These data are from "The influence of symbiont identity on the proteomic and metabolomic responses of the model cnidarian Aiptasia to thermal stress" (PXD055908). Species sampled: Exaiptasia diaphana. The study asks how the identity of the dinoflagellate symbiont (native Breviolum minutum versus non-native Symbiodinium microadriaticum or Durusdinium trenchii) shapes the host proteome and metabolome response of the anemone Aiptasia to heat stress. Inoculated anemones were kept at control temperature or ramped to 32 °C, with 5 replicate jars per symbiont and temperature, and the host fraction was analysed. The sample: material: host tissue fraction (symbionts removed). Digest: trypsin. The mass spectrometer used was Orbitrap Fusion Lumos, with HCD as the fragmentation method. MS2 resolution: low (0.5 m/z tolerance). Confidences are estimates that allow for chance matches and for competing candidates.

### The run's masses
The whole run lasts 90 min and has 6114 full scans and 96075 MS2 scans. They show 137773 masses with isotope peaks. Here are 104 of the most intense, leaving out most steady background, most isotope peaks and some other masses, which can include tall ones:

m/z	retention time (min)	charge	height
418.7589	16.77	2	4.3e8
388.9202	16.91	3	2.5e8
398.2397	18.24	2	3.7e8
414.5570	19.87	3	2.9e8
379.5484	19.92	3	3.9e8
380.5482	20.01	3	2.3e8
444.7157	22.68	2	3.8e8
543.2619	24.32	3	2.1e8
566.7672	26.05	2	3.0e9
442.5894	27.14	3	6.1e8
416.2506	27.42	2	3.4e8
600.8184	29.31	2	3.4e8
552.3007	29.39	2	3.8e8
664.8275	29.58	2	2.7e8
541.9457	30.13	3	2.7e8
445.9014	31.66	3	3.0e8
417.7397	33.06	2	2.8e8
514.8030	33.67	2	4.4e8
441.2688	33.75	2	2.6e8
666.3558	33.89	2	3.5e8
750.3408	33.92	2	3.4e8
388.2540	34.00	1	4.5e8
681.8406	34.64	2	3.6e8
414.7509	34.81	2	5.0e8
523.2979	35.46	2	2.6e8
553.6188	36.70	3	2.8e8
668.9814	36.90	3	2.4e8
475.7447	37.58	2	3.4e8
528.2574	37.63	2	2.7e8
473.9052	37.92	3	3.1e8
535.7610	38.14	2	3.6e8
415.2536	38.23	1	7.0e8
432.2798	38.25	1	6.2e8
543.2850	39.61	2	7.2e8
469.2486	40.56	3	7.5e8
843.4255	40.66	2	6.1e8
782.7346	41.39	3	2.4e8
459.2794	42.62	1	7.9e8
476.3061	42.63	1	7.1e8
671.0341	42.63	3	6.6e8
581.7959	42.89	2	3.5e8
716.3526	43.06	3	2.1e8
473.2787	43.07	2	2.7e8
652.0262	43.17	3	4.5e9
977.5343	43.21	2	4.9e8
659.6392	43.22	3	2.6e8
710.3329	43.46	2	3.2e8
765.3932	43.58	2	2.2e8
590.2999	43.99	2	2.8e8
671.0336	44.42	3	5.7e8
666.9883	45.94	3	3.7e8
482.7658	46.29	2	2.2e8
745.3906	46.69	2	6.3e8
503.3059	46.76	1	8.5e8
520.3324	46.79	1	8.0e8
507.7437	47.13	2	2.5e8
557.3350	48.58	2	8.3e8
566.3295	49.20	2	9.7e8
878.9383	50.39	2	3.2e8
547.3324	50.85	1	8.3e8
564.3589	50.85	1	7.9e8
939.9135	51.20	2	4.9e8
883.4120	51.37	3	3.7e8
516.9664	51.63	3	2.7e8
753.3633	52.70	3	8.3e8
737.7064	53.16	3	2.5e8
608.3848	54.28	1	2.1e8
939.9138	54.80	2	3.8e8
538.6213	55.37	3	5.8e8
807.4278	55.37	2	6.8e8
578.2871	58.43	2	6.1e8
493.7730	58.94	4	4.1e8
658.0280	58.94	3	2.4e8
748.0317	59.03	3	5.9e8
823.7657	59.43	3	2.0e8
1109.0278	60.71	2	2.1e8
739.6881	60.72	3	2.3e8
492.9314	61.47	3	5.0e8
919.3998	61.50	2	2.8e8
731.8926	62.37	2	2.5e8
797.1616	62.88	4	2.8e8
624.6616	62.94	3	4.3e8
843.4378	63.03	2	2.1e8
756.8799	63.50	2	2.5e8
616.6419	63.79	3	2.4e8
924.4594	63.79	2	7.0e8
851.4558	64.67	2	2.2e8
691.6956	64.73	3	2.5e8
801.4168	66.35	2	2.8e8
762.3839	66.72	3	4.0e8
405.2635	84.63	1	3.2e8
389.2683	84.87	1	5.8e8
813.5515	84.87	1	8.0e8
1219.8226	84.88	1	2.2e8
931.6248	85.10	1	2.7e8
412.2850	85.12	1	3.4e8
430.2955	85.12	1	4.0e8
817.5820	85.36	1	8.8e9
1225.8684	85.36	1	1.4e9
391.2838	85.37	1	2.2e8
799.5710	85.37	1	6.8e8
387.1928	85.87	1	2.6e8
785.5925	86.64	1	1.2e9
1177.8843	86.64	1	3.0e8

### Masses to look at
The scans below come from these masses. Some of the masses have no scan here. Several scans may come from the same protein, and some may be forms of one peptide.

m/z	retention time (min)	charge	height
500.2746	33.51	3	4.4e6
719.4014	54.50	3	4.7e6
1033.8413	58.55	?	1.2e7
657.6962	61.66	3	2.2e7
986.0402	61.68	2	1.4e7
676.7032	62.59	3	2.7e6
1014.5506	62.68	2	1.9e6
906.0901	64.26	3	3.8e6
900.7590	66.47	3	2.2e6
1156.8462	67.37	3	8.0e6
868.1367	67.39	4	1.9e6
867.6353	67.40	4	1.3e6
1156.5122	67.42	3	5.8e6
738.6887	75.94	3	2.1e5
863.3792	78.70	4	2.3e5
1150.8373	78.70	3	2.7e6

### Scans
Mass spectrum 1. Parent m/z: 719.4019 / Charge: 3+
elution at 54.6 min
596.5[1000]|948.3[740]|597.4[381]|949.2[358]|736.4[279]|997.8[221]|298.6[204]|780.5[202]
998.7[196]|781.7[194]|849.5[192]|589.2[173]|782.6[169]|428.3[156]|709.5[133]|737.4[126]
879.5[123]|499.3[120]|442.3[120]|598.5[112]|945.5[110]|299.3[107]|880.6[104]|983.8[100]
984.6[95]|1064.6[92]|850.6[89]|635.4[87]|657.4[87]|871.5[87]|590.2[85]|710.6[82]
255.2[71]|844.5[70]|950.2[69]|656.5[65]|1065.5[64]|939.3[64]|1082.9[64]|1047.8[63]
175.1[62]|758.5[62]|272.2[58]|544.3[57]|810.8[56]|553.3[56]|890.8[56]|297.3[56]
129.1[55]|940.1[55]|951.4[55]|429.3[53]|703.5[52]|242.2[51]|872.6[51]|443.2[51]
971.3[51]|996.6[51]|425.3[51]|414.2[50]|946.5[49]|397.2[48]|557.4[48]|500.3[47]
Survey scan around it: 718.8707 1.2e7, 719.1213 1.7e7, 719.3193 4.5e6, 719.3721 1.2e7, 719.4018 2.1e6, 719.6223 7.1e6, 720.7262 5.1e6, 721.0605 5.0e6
Candidate: not identified

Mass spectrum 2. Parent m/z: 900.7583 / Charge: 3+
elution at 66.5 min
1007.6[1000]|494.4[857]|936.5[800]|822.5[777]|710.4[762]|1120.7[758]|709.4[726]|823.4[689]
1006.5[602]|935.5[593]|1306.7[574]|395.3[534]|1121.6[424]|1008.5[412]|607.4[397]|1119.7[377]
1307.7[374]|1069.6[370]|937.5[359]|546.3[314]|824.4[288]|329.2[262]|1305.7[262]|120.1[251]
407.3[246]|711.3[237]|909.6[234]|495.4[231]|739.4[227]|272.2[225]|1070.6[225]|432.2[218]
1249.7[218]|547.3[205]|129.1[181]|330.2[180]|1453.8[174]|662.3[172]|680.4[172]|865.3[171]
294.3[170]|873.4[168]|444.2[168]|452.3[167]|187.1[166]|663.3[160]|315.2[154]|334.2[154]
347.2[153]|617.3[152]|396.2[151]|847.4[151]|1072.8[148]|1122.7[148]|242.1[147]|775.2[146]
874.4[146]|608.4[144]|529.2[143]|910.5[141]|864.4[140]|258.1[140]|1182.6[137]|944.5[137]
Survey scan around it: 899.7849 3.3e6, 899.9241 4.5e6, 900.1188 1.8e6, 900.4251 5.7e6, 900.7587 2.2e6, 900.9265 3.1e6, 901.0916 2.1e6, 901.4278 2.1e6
Candidate: ADQELTMYSHDNIIC(cam)GITSVAFSK - 0.90
Protein: Uncharacterized protein (A0A913XUB9)
Ion assignments:
| m/z | ion |
|---|---|
| 1069.6 | y10 |
| 120.1 | F immonium |
| 909.6 | y9 |
| 739.4 | y7 |
| 1070.6 | y10 iso1 |
| 129.1 | y1-H2O |
| 444.2 | b4 |
| 452.3 | y4 |
| 187.1 | b2 |
| 315.2 | b3 |
| 1072.8 | y19^2+ |
| 529.2 | a5 |
| 910.5 | y9 iso1 |
| 1182.6 | y11 |

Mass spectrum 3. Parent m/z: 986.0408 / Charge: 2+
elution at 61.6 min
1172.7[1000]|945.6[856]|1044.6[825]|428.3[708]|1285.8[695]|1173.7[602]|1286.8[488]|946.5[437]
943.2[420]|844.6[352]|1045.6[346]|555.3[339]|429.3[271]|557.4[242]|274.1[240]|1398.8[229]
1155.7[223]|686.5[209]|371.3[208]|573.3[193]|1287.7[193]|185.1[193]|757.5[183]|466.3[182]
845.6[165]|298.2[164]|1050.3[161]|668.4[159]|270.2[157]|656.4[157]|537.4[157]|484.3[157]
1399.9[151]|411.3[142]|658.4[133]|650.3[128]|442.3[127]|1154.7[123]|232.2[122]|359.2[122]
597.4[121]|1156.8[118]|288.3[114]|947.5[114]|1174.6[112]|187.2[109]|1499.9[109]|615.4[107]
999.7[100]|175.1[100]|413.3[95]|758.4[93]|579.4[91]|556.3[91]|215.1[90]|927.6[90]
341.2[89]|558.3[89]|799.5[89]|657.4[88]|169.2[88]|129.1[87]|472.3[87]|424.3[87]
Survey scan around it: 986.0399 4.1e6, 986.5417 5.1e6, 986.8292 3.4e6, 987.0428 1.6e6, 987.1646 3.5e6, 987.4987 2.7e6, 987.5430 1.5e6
Candidate: IAADTTLLQVTSTVEPVGR - 0.99
Protein: Uncharacterized protein (A0A913XUB9)
Ion assignments:
| m/z | ion |
|---|---|
| 1172.7 | y11 |
| 945.6 | y9 |
| 1044.6 | y10 |
| 428.3 | y4 |
| 1285.8 | y12 |
| 1173.7 | y11 iso1 |
| 1286.8 | y12 iso1 |
| 946.5 | y9 iso1 |
| 844.6 | y8 |
| 1045.6 | y10 iso1 |
| 555.3 | b6-H2O |
| 429.3 | y4 iso1 |
| 557.4 | y5 |
| 1398.8 | y13 |
| 1155.7 | y11-NH3 |
| 686.5 | b7 |
| 371.3 | b4 |
| 573.3 | b6 |
| 185.1 | b2 |
| 757.5 | y7 |
| 845.6 | y8 iso1 |
| 668.4 | b7-H2O |
| 656.4 | y6 |
| 1399.9 | y13 iso1 |
| 411.3 | y4-NH3 |
| 658.4 | a7 |
| 1154.7 | y11-H2O |
| 232.2 | y2 |
| 1156.8 | y11-NH3 iso1 |
| 1499.9 | y14 |
| 175.1 | y1 |
| 758.4 | y7 iso1 |
| 556.3 | b6-H2O iso1 |
| 215.1 | y2-NH3 |
| 927.6 | b9 |
| 558.3 | y5 iso1 |
| 799.5 | b8 |
| 657.4 | y6 iso1 |
| 472.3 | b5 |

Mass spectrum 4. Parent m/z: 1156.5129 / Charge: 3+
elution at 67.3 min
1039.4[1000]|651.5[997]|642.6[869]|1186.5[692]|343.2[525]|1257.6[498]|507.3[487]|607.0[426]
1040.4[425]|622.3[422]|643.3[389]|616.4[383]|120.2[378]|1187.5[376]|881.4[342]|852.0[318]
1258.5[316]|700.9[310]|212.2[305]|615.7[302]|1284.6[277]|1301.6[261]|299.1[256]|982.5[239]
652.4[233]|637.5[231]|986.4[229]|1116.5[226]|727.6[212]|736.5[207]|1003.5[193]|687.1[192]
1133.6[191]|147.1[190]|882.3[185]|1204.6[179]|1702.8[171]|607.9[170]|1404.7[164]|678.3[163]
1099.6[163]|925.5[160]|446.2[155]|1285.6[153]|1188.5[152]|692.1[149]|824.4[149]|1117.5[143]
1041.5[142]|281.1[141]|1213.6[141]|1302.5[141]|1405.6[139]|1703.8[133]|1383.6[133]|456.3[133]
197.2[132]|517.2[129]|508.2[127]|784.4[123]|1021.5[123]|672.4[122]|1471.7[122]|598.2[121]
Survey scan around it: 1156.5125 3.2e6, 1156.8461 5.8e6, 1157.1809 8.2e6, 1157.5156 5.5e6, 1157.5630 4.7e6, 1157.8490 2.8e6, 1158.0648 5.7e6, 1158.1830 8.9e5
Candidate: QTFTGHESDINAVAFFPNSFAFGTGSDDATC(cam)R - 0.99
Protein: Uncharacterized protein (A0A913XUB9)
Ion assignments:
| m/z | ion |
|---|---|
| 1039.4 | y10 |
| 651.5 | b12^2+ |
| 1186.5 | y11 |
| 1257.6 | y12 |
| 507.3 | y4 |
| 1040.4 | y10 iso1 |
| 622.3 | y5 |
| 120.2 | F immonium |
| 1187.5 | y11 iso1 |
| 881.4 | y8 |
| 852.0 | y16^2+ |
| 1258.5 | y12 iso1 |
| 700.9 | b13^2+ |
| 212.2 | b2-H2O |
| 615.7 | b11^2+ |
| 1284.6 | b12-NH3 |
| 1301.6 | b12 |
| 982.5 | y9 |
| 986.4 | b9-NH3 |
| 1116.5 | b10 |
| 736.5 | b14^2+ |
| 1003.5 | b9 |
| 882.3 | y8 iso1 |
| 1702.8 | y16 |
| 1404.7 | y13 |
| 1099.6 | b10-NH3 |
| 925.5 | y17^2+ |
| 1285.6 | b12-NH3 iso1 |
| 824.4 | y7 |
| 1117.5 | b10 iso1 |
| 1213.6 | b11-NH3 |
| 1302.5 | b12 iso1 |
| 1405.6 | y13 iso1 |
| 1703.8 | y16 iso1 |
| 1383.6 | b13-NH3 |
| 517.2 | b5-H2O |
| 508.2 | y4 iso1 |
| 784.4 | b7-NH3 |
| 1021.5 | y10-H2O |
| 672.4 | b6 |
| 1471.7 | b14 |

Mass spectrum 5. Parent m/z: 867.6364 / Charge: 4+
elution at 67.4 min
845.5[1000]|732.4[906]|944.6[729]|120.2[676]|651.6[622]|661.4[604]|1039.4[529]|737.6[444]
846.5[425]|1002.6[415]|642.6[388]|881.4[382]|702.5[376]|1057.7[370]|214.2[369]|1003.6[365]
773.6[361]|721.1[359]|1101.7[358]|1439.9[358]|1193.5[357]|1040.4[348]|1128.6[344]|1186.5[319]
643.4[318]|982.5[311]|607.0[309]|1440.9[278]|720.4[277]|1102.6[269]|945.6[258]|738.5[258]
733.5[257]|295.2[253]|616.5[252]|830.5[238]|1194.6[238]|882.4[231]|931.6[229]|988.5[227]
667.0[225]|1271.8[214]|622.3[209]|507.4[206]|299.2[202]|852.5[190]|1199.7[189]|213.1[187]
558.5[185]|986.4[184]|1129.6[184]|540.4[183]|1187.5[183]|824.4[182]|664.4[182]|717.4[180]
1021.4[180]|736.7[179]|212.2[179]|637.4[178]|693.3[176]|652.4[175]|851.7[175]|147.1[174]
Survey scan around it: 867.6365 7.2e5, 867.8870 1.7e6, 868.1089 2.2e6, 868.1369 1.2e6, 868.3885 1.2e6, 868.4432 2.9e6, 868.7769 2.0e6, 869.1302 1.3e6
The same neutral mass as scan 4, in a different charge state and at about the same time. Recurring here: scan 4's b14^2+, y4, y5, y7, y8, y9, y10 and y11.
Candidate: QTFTGHESDINAVAFFPNSFAFGTGSDDATC(cam)R - 0.90
Protein: Uncharacterized protein (A0A913XUB9)
Ion assignments:
| m/z | ion |
|---|---|
| 120.2 | F immonium |
| 651.6 | b12^2+ |
| 1039.4 | y10 |
| 881.4 | y8 |
| 1040.4 | y10 iso1 |
| 1186.5 | y11 |
| 982.5 | y9 |
| 882.4 | y8 iso1 |
| 622.3 | y5 |
| 507.4 | y4 |
| 213.1 | b2-NH3 |
| 986.4 | b9-NH3 |
| 1187.5 | y11 iso1 |
| 824.4 | y7 |
| 1021.4 | y10-H2O |
| 736.7 | b14^2+ |
| 212.2 | b2-H2O |

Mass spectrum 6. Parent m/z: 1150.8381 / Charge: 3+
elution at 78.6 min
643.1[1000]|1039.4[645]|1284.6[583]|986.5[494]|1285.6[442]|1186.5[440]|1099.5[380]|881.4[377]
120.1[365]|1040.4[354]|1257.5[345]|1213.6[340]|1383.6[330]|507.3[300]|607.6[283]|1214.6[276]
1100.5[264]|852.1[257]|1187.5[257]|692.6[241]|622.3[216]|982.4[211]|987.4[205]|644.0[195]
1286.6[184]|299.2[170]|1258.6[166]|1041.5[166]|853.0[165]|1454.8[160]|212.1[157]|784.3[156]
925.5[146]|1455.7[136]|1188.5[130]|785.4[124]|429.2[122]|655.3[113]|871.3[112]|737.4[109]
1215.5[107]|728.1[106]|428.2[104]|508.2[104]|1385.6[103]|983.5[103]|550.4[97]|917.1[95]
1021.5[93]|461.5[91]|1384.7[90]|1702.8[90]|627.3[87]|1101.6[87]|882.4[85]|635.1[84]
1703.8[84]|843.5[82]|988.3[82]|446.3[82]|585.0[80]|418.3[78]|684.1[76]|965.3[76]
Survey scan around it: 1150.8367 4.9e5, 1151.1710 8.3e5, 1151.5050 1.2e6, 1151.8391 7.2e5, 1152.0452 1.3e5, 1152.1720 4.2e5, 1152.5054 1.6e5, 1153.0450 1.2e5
Compared with scan 5, the neutral mass is about 17.02 Da lighter. Recurring here: that scan's y4, y5, y8, y9, y10 and y11. Shifted by that mass, divided by the ion's charge: that scan's b12^2+ to 643.1, b14^2+ to 728.1.
Candidate: (pyro)-QTFTGHESDINAVAFFPNSFAFGTGSDDATC(cam)R - 0.99
Protein: Uncharacterized protein (A0A913XUB9)
Ion assignments:
| m/z | ion |
|---|---|
| 643.1 | b12^2+ |
| 1039.4 | y10 |
| 1284.6 | b12 |
| 986.5 | b9 |
| 1285.6 | b12 iso1 |
| 1186.5 | y11 |
| 1099.5 | b10 |
| 881.4 | y8 |
| 120.1 | F immonium |
| 1040.4 | y10 iso1 |
| 1257.5 | y12 |
| 1213.6 | b11 |
| 1383.6 | b13 |
| 507.3 | y4 |
| 607.6 | b11^2+ |
| 1214.6 | b11 iso1 |
| 1100.5 | b10 iso1 |
| 852.1 | y16^2+ |
| 1187.5 | y11 iso1 |
| 692.6 | b13^2+ |
| 622.3 | y5 |
| 982.4 | y9 |
| 987.4 | b9 iso1 |
| 1258.6 | y12 iso1 |
| 1454.8 | b14 |
| 784.3 | b7 |
| 925.5 | y17^2+ |
| 1455.7 | b14 iso1 |
| 655.3 | b6 |
| 871.3 | b8 |
| 737.4 | y6 |
| 728.1 | b14^2+ |
| 508.2 | y4 iso1 |
| 983.5 | y9 iso1 |
| 550.4 | b10^2+ |
| 1021.5 | y10-H2O |
| 1384.7 | b13 iso1 |
| 1702.8 | y16 |
| 627.3 | a6 |
| 882.4 | y8 iso1 |
| 1703.8 | y16 iso1 |
| 585.0 | y11-H2O^2+ |
| 418.3 | y3-H2O |
| 965.3 | y9-NH3 |

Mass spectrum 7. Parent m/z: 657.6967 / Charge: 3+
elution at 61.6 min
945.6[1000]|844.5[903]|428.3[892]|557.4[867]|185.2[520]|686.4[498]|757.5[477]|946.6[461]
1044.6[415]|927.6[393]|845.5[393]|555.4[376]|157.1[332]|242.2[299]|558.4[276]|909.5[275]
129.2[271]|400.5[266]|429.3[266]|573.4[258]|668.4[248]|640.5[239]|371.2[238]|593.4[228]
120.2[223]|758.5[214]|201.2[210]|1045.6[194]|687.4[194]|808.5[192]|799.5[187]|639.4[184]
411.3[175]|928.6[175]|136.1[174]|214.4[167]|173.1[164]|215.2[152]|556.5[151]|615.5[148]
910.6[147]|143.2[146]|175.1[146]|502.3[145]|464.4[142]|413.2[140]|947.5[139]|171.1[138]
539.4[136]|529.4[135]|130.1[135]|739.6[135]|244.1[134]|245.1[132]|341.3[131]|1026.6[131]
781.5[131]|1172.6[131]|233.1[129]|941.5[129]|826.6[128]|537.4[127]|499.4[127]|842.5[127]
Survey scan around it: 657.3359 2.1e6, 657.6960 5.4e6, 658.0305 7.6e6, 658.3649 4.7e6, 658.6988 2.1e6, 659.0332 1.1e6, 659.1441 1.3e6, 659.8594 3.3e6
The same neutral mass as scan 3, in a different charge state and at about the same time. Shared peaks include that scan's y1, y4, y5, y7, y8, y9, y10 and y11.
Candidate: IAADTTLLQVTSTVEPVGR - 0.99
Protein: Uncharacterized protein (A0A913XUB9)
Ion assignments:
| m/z | ion |
|---|---|
| 945.6 | y9 |
| 844.5 | y8 |
| 428.3 | y4 |
| 557.4 | y5 |
| 185.2 | b2 |
| 686.4 | b7 |
| 757.5 | y7 |
| 946.6 | y9 iso1 |
| 1044.6 | y10 |
| 927.6 | b9 |
| 845.5 | y8 iso1 |
| 555.4 | b11-H2O^2+ or b6-H2O |
| 157.1 | a2 or y1-H2O |
| 558.4 | y5 iso1 |
| 909.5 | b9-H2O |
| 429.3 | y4 iso1 |
| 573.4 | b6 |
| 668.4 | b7-H2O |
| 371.2 | b4 |
| 758.5 | y7 iso1 |
| 1045.6 | y10 iso1 |
| 687.4 | b7 iso1 |
| 799.5 | b8 |
| 639.4 | y6-NH3 |
| 411.3 | y4-NH3 |
| 928.6 | b9 iso1 |
| 910.6 | b9-H2O iso1 |
| 175.1 | y1 |
| 464.4 | b9^2+ or y9-H2O^2+ |
| 539.4 | y5-H2O |
| 1026.6 | b10 or y10-H2O |
| 781.5 | b8-H2O |
| 1172.6 | y11 |

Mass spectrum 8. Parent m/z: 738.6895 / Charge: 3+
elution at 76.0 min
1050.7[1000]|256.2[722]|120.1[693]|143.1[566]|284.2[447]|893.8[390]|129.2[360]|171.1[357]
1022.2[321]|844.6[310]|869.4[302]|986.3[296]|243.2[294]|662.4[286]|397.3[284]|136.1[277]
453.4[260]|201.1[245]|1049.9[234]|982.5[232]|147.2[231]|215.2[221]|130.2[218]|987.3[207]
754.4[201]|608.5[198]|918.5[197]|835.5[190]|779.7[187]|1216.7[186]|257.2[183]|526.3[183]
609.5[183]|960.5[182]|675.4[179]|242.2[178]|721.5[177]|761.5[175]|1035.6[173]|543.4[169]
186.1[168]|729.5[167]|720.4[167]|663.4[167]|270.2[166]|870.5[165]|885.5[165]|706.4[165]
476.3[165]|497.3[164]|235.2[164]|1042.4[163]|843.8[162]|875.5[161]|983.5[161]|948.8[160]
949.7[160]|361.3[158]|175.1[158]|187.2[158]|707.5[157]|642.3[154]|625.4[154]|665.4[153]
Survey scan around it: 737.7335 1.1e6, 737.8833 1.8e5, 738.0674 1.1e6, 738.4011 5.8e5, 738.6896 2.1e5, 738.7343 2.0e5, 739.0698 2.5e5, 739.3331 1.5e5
Candidate: (cam)-LLLAGYDDFNC(cam)NVWDTLK - 0.90
Protein: Uncharacterized protein (A0A913XUB9)
Ion assignments:
| m/z | ion |
|---|---|
| 256.2 | a2 |
| 120.1 | F immonium |
| 143.1 | a1 |
| 284.2 | b2 |
| 129.2 | y1-H2O |
| 171.1 | b1 |
| 1022.2 | y17^2+ |
| 243.2 | y2-NH3 |
| 662.4 | y5 |
| 397.3 | b3 |
| 136.1 | Y immonium |
| 147.2 | y1 |
| 918.5 | b8 |
| 242.2 | y2-H2O |
| 761.5 | y6 |
| 1035.6 | y8 |
| 706.4 | y11^2+ |
| 476.3 | y4 |
| 875.5 | y7 |
| 361.3 | y3 |

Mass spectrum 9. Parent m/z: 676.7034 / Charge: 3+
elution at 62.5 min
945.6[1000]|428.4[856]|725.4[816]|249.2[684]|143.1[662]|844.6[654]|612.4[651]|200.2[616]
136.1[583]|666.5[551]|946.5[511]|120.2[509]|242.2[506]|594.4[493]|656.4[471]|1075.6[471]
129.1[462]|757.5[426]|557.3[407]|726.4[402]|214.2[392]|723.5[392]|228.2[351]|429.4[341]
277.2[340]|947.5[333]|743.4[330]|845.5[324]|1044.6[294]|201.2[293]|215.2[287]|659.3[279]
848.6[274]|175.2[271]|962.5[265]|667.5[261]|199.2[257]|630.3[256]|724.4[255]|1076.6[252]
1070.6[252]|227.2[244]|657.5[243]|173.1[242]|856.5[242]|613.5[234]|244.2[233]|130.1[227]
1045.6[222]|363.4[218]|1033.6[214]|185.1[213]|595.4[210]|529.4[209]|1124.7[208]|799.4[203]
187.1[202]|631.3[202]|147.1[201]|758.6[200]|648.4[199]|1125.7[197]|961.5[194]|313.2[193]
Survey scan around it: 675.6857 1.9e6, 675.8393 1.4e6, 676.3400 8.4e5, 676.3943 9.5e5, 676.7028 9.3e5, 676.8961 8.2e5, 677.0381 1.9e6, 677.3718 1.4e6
Against scan 7, the neutral mass is about 57.02 Da heavier. Recurring here: that scan's y1, y4, y5, y7, y8, y9 and y10. Shifted by that mass: scan 7's b2 to 242.2, b6 to 630.3, b7 to 743.4, b8 to 856.5.
Candidate: (cam)-IAADTTLLQVTSTVEPVGR - 0.55
Protein: Uncharacterized protein (A0A913XUB9), if the peptide is right
Ion assignments:
| m/z | ion |
|---|---|
| 945.6 | y9 |
| 428.4 | y4 |
| 725.4 | b7-H2O |
| 143.1 | a1 |
| 844.6 | y8 |
| 612.4 | b6-H2O |
| 946.5 | y9 iso1 |
| 242.2 | b2 |
| 656.4 | y6 |
| 757.5 | y7 |
| 557.3 | y5 |
| 726.4 | b7-H2O iso1 |
| 214.2 | a2 or y2-H2O |
| 429.4 | y4 iso1 |
| 743.4 | b7 |
| 845.5 | y8 iso1 |
| 1044.6 | y10 |
| 175.2 | y1 |
| 630.3 | b6 |
| 657.5 | y6 iso1 |
| 856.5 | b8 |
| 613.5 | b6-H2O iso1 |
| 1045.6 | y10 iso1 |
| 529.4 | b5 |
| 758.6 | y7 iso1 |
| 313.2 | b3 |

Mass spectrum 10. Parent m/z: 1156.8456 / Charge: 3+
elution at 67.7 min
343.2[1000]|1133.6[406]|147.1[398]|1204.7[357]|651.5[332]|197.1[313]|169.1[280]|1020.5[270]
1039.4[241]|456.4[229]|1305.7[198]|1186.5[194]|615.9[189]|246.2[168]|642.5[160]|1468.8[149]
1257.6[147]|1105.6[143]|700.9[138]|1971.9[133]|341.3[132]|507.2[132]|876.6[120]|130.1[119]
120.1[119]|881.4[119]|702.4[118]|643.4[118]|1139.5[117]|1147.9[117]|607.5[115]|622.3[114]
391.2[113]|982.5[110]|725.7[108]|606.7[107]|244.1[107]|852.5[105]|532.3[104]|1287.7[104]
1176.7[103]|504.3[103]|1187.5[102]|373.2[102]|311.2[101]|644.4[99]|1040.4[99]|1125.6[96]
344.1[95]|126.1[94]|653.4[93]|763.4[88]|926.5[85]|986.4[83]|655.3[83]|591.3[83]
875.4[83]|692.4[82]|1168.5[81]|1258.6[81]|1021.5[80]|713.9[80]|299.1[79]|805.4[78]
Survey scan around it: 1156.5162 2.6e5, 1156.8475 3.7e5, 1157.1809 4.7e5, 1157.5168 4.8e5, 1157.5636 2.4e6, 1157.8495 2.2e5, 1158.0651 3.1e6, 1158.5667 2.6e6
Candidate: QTFTGHESDINAVAFFPNSFAFGTGSDDATC(cam)R selected as M+1 - 0.90
Protein: Uncharacterized protein (A0A913XUB9)
Ion assignments:
| m/z | ion |
|---|---|
| 651.5 | b12^2+ |
| 1039.4 | y10 |
| 1186.5 | y11 |
| 615.9 | b11^2+ |
| 1257.6 | y12 |
| 700.9 | b13^2+ |
| 507.2 | y4 |
| 120.1 | F immonium |
| 881.4 | y8 |
| 622.3 | y5 |
| 982.5 | y9 |
| 1176.7 | y22^2+ |
| 1187.5 | y11 iso1 |
| 1040.4 | y10 iso1 |
| 986.4 | b9-NH3 |
| 655.3 | b6-NH3 |
| 1168.5 | y11-H2O |
| 1258.6 | y12 iso1 |

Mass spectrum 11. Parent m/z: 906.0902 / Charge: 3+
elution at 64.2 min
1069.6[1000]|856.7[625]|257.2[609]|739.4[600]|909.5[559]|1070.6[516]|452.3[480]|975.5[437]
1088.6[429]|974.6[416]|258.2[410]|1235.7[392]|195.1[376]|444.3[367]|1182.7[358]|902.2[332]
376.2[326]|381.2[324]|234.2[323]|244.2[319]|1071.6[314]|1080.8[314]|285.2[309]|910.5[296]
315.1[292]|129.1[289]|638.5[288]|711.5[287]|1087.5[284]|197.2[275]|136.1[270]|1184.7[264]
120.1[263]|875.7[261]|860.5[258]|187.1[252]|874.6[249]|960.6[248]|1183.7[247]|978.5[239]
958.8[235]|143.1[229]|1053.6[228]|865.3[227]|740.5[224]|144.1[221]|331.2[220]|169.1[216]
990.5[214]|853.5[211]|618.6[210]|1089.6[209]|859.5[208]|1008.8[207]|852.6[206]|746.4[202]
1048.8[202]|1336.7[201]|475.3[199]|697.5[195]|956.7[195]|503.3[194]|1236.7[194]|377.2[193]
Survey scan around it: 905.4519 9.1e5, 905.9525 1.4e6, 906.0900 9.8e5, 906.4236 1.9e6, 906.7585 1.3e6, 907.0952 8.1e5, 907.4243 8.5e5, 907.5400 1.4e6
Relative to scan 2, the neutral mass is about 16.00 Da heavier. Recurring here: that scan's b2, b3, b4, y4, y7, y9, y10 and y11. Moved by the same mass, divided by the ion's charge: scan 2's y19^2+ to 1080.8.
Candidate: ADQELTM(ox)YSHDNIIC(cam)GITSVAFSK - 0.99
Protein: Uncharacterized protein (A0A913XUB9)
Ion assignments:
| m/z | ion |
|---|---|
| 1069.6 | y10 |
| 739.4 | y7 |
| 909.5 | y9 |
| 1070.6 | y10 iso1 |
| 452.3 | y4 |
| 444.3 | b4 |
| 1182.7 | y11 |
| 381.2 | y3 |
| 234.2 | y2 |
| 1080.8 | y19^2+ |
| 910.5 | y9 iso1 |
| 315.1 | b3 |
| 129.1 | y1-H2O |
| 711.5 | b12^2+ |
| 136.1 | Y immonium |
| 120.1 | F immonium |
| 187.1 | b2 |
| 1183.7 | y11 iso1 |
| 740.5 | y7 iso1 |
| 169.1 | b2-H2O |
| 852.6 | y8 |
| 956.7 | y17^2+ |

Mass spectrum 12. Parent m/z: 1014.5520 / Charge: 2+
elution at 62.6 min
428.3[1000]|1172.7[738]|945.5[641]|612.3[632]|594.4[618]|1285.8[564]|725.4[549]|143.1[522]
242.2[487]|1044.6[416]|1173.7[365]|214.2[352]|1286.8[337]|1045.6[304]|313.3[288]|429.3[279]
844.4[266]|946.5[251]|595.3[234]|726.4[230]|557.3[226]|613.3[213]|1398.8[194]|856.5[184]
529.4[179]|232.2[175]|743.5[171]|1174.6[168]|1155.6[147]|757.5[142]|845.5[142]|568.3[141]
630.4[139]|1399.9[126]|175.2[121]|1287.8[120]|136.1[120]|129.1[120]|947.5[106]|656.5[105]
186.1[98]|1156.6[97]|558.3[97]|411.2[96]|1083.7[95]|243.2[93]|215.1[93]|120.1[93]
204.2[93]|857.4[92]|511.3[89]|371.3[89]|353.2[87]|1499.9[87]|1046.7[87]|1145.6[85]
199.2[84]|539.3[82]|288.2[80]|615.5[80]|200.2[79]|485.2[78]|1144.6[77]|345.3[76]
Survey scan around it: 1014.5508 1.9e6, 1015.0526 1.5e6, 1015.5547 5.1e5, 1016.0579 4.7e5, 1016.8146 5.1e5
Relative to scan 7, this peptide measures about 57.02 Da heavier. Recurring here: scan 7's y1, y4, y5, y7, y8, y9, y10 and y11. Shifted by that mass: that scan's b2 to 242.2, b6 to 630.4, b7 to 743.5, b8 to 856.5.
Candidate: (cam)-IAADTTLLQVTSTVEPVGR - 0.60
Protein: Uncharacterized protein (A0A913XUB9), if the peptide is right
Ion assignments:
| m/z | ion |
|---|---|
| 428.3 | y4 |
| 1172.7 | y11 |
| 945.5 | y9 |
| 612.3 | b6-H2O |
| 1285.8 | y12 |
| 725.4 | b7-H2O |
| 143.1 | a1 |
| 242.2 | b2 |
| 1044.6 | y10 |
| 1173.7 | y11 iso1 |
| 214.2 | a2 or y2-H2O |
| 1286.8 | y12 iso1 |
| 1045.6 | y10 iso1 |
| 313.3 | b3 |
| 429.3 | y4 iso1 |
| 844.4 | y8 |
| 946.5 | y9 iso1 |
| 726.4 | b7-H2O iso1 |
| 557.3 | y5 |
| 613.3 | b6-H2O iso1 |
| 1398.8 | y13 |
| 856.5 | b8 |
| 529.4 | b5 |
| 232.2 | y2 |
| 743.5 | b7 |
| 1155.6 | y11-NH3 |
| 757.5 | y7 |
| 845.5 | y8 iso1 |
| 630.4 | b6 |
| 1399.9 | y13 iso1 |
| 175.2 | y1 |
| 656.5 | y6 |
| 1156.6 | y11-NH3 iso1 |
| 558.3 | y5 iso1 |
| 411.2 | y4-NH3 or b4-NH3 |
| 1083.7 | b10 |
| 857.4 | b8 iso1 |
| 511.3 | b5-H2O |
| 1499.9 | y14 |
| 539.3 | y5-H2O |

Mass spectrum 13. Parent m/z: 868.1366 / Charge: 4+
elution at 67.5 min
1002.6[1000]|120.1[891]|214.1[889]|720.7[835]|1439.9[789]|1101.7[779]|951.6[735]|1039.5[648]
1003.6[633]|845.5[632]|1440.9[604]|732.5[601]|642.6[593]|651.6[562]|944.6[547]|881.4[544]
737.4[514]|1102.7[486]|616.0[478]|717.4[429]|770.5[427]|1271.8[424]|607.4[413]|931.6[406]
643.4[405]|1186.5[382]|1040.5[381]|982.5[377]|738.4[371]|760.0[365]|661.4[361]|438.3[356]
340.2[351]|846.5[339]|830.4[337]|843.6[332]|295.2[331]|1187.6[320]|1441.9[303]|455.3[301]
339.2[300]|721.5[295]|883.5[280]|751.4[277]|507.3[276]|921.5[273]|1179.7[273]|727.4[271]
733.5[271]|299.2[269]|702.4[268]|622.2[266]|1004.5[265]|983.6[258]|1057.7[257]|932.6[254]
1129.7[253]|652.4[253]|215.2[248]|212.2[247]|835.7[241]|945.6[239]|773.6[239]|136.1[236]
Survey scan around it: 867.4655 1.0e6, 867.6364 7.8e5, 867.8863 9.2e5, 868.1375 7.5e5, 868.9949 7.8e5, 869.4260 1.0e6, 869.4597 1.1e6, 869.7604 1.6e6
Candidate: QTFTGHESDINAVAFFPNSFAFGTGSDDATC(cam)R selected as M+2 - 0.90
Protein: Uncharacterized protein (A0A913XUB9)
Ion assignments:
| m/z | ion |
|---|---|
| 120.1 | F immonium |
| 1039.5 | y10 |
| 651.6 | b12^2+ |
| 881.4 | y8 |
| 737.4 | y6 |
| 616.0 | b11^2+ |
| 1186.5 | y11 |
| 1040.5 | y10 iso1 |
| 982.5 | y9 |
| 1187.6 | y11 iso1 |
| 883.5 | b16^2+ |
| 507.3 | y4 |
| 622.2 | y5 |
| 983.6 | y9 iso1 |
| 212.2 | b2-H2O |
| 773.6 | a7 |

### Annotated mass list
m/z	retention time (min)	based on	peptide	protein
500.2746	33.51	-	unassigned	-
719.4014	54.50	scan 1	unassigned	-
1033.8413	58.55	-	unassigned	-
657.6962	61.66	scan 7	IAADTTLLQVTSTVEPVGR	Uncharacterized protein (A0A913XUB9)
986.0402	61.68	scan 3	IAADTTLLQVTSTVEPVGR	Uncharacterized protein (A0A913XUB9)
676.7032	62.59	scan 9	(cam)-IAADTTLLQVTSTVEPVGR (uncertain)	Uncharacterized protein (A0A913XUB9), if the peptide is right
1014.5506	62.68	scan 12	(cam)-IAADTTLLQVTSTVEPVGR (uncertain)	Uncharacterized protein (A0A913XUB9), if the peptide is right
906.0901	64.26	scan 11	ADQELTM(ox)YSHDNIIC(cam)GITSVAFSK	Uncharacterized protein (A0A913XUB9)
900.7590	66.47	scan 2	ADQELTMYSHDNIIC(cam)GITSVAFSK	Uncharacterized protein (A0A913XUB9)
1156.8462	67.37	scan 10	QTFTGHESDINAVAFFPNSFAFGTGSDDATC(cam)R selected as M+1	Uncharacterized protein (A0A913XUB9)
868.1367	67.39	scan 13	QTFTGHESDINAVAFFPNSFAFGTGSDDATC(cam)R selected as M+2	Uncharacterized protein (A0A913XUB9)
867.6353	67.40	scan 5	QTFTGHESDINAVAFFPNSFAFGTGSDDATC(cam)R	Uncharacterized protein (A0A913XUB9)
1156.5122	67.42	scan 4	QTFTGHESDINAVAFFPNSFAFGTGSDDATC(cam)R	Uncharacterized protein (A0A913XUB9)
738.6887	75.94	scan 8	(cam)-LLLAGYDDFNC(cam)NVWDTLK	Uncharacterized protein (A0A913XUB9)
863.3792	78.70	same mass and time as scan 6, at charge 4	(pyro)-QTFTGHESDINAVAFFPNSFAFGTGSDDATC(cam)R	Uncharacterized protein (A0A913XUB9)
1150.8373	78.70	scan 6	(pyro)-QTFTGHESDINAVAFFPNSFAFGTGSDDATC(cam)R	Uncharacterized protein (A0A913XUB9)

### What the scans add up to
- Scans 2, 3, 4, 5, 6, 7, 8, 10, 11 and 13: 4 peptides of Uncharacterized protein (A0A913XUB9). These scans cover residues 24-42, 220-251, 257-280 and 284-301 of its 340 residues. Scans 9 and 12 may belong here too.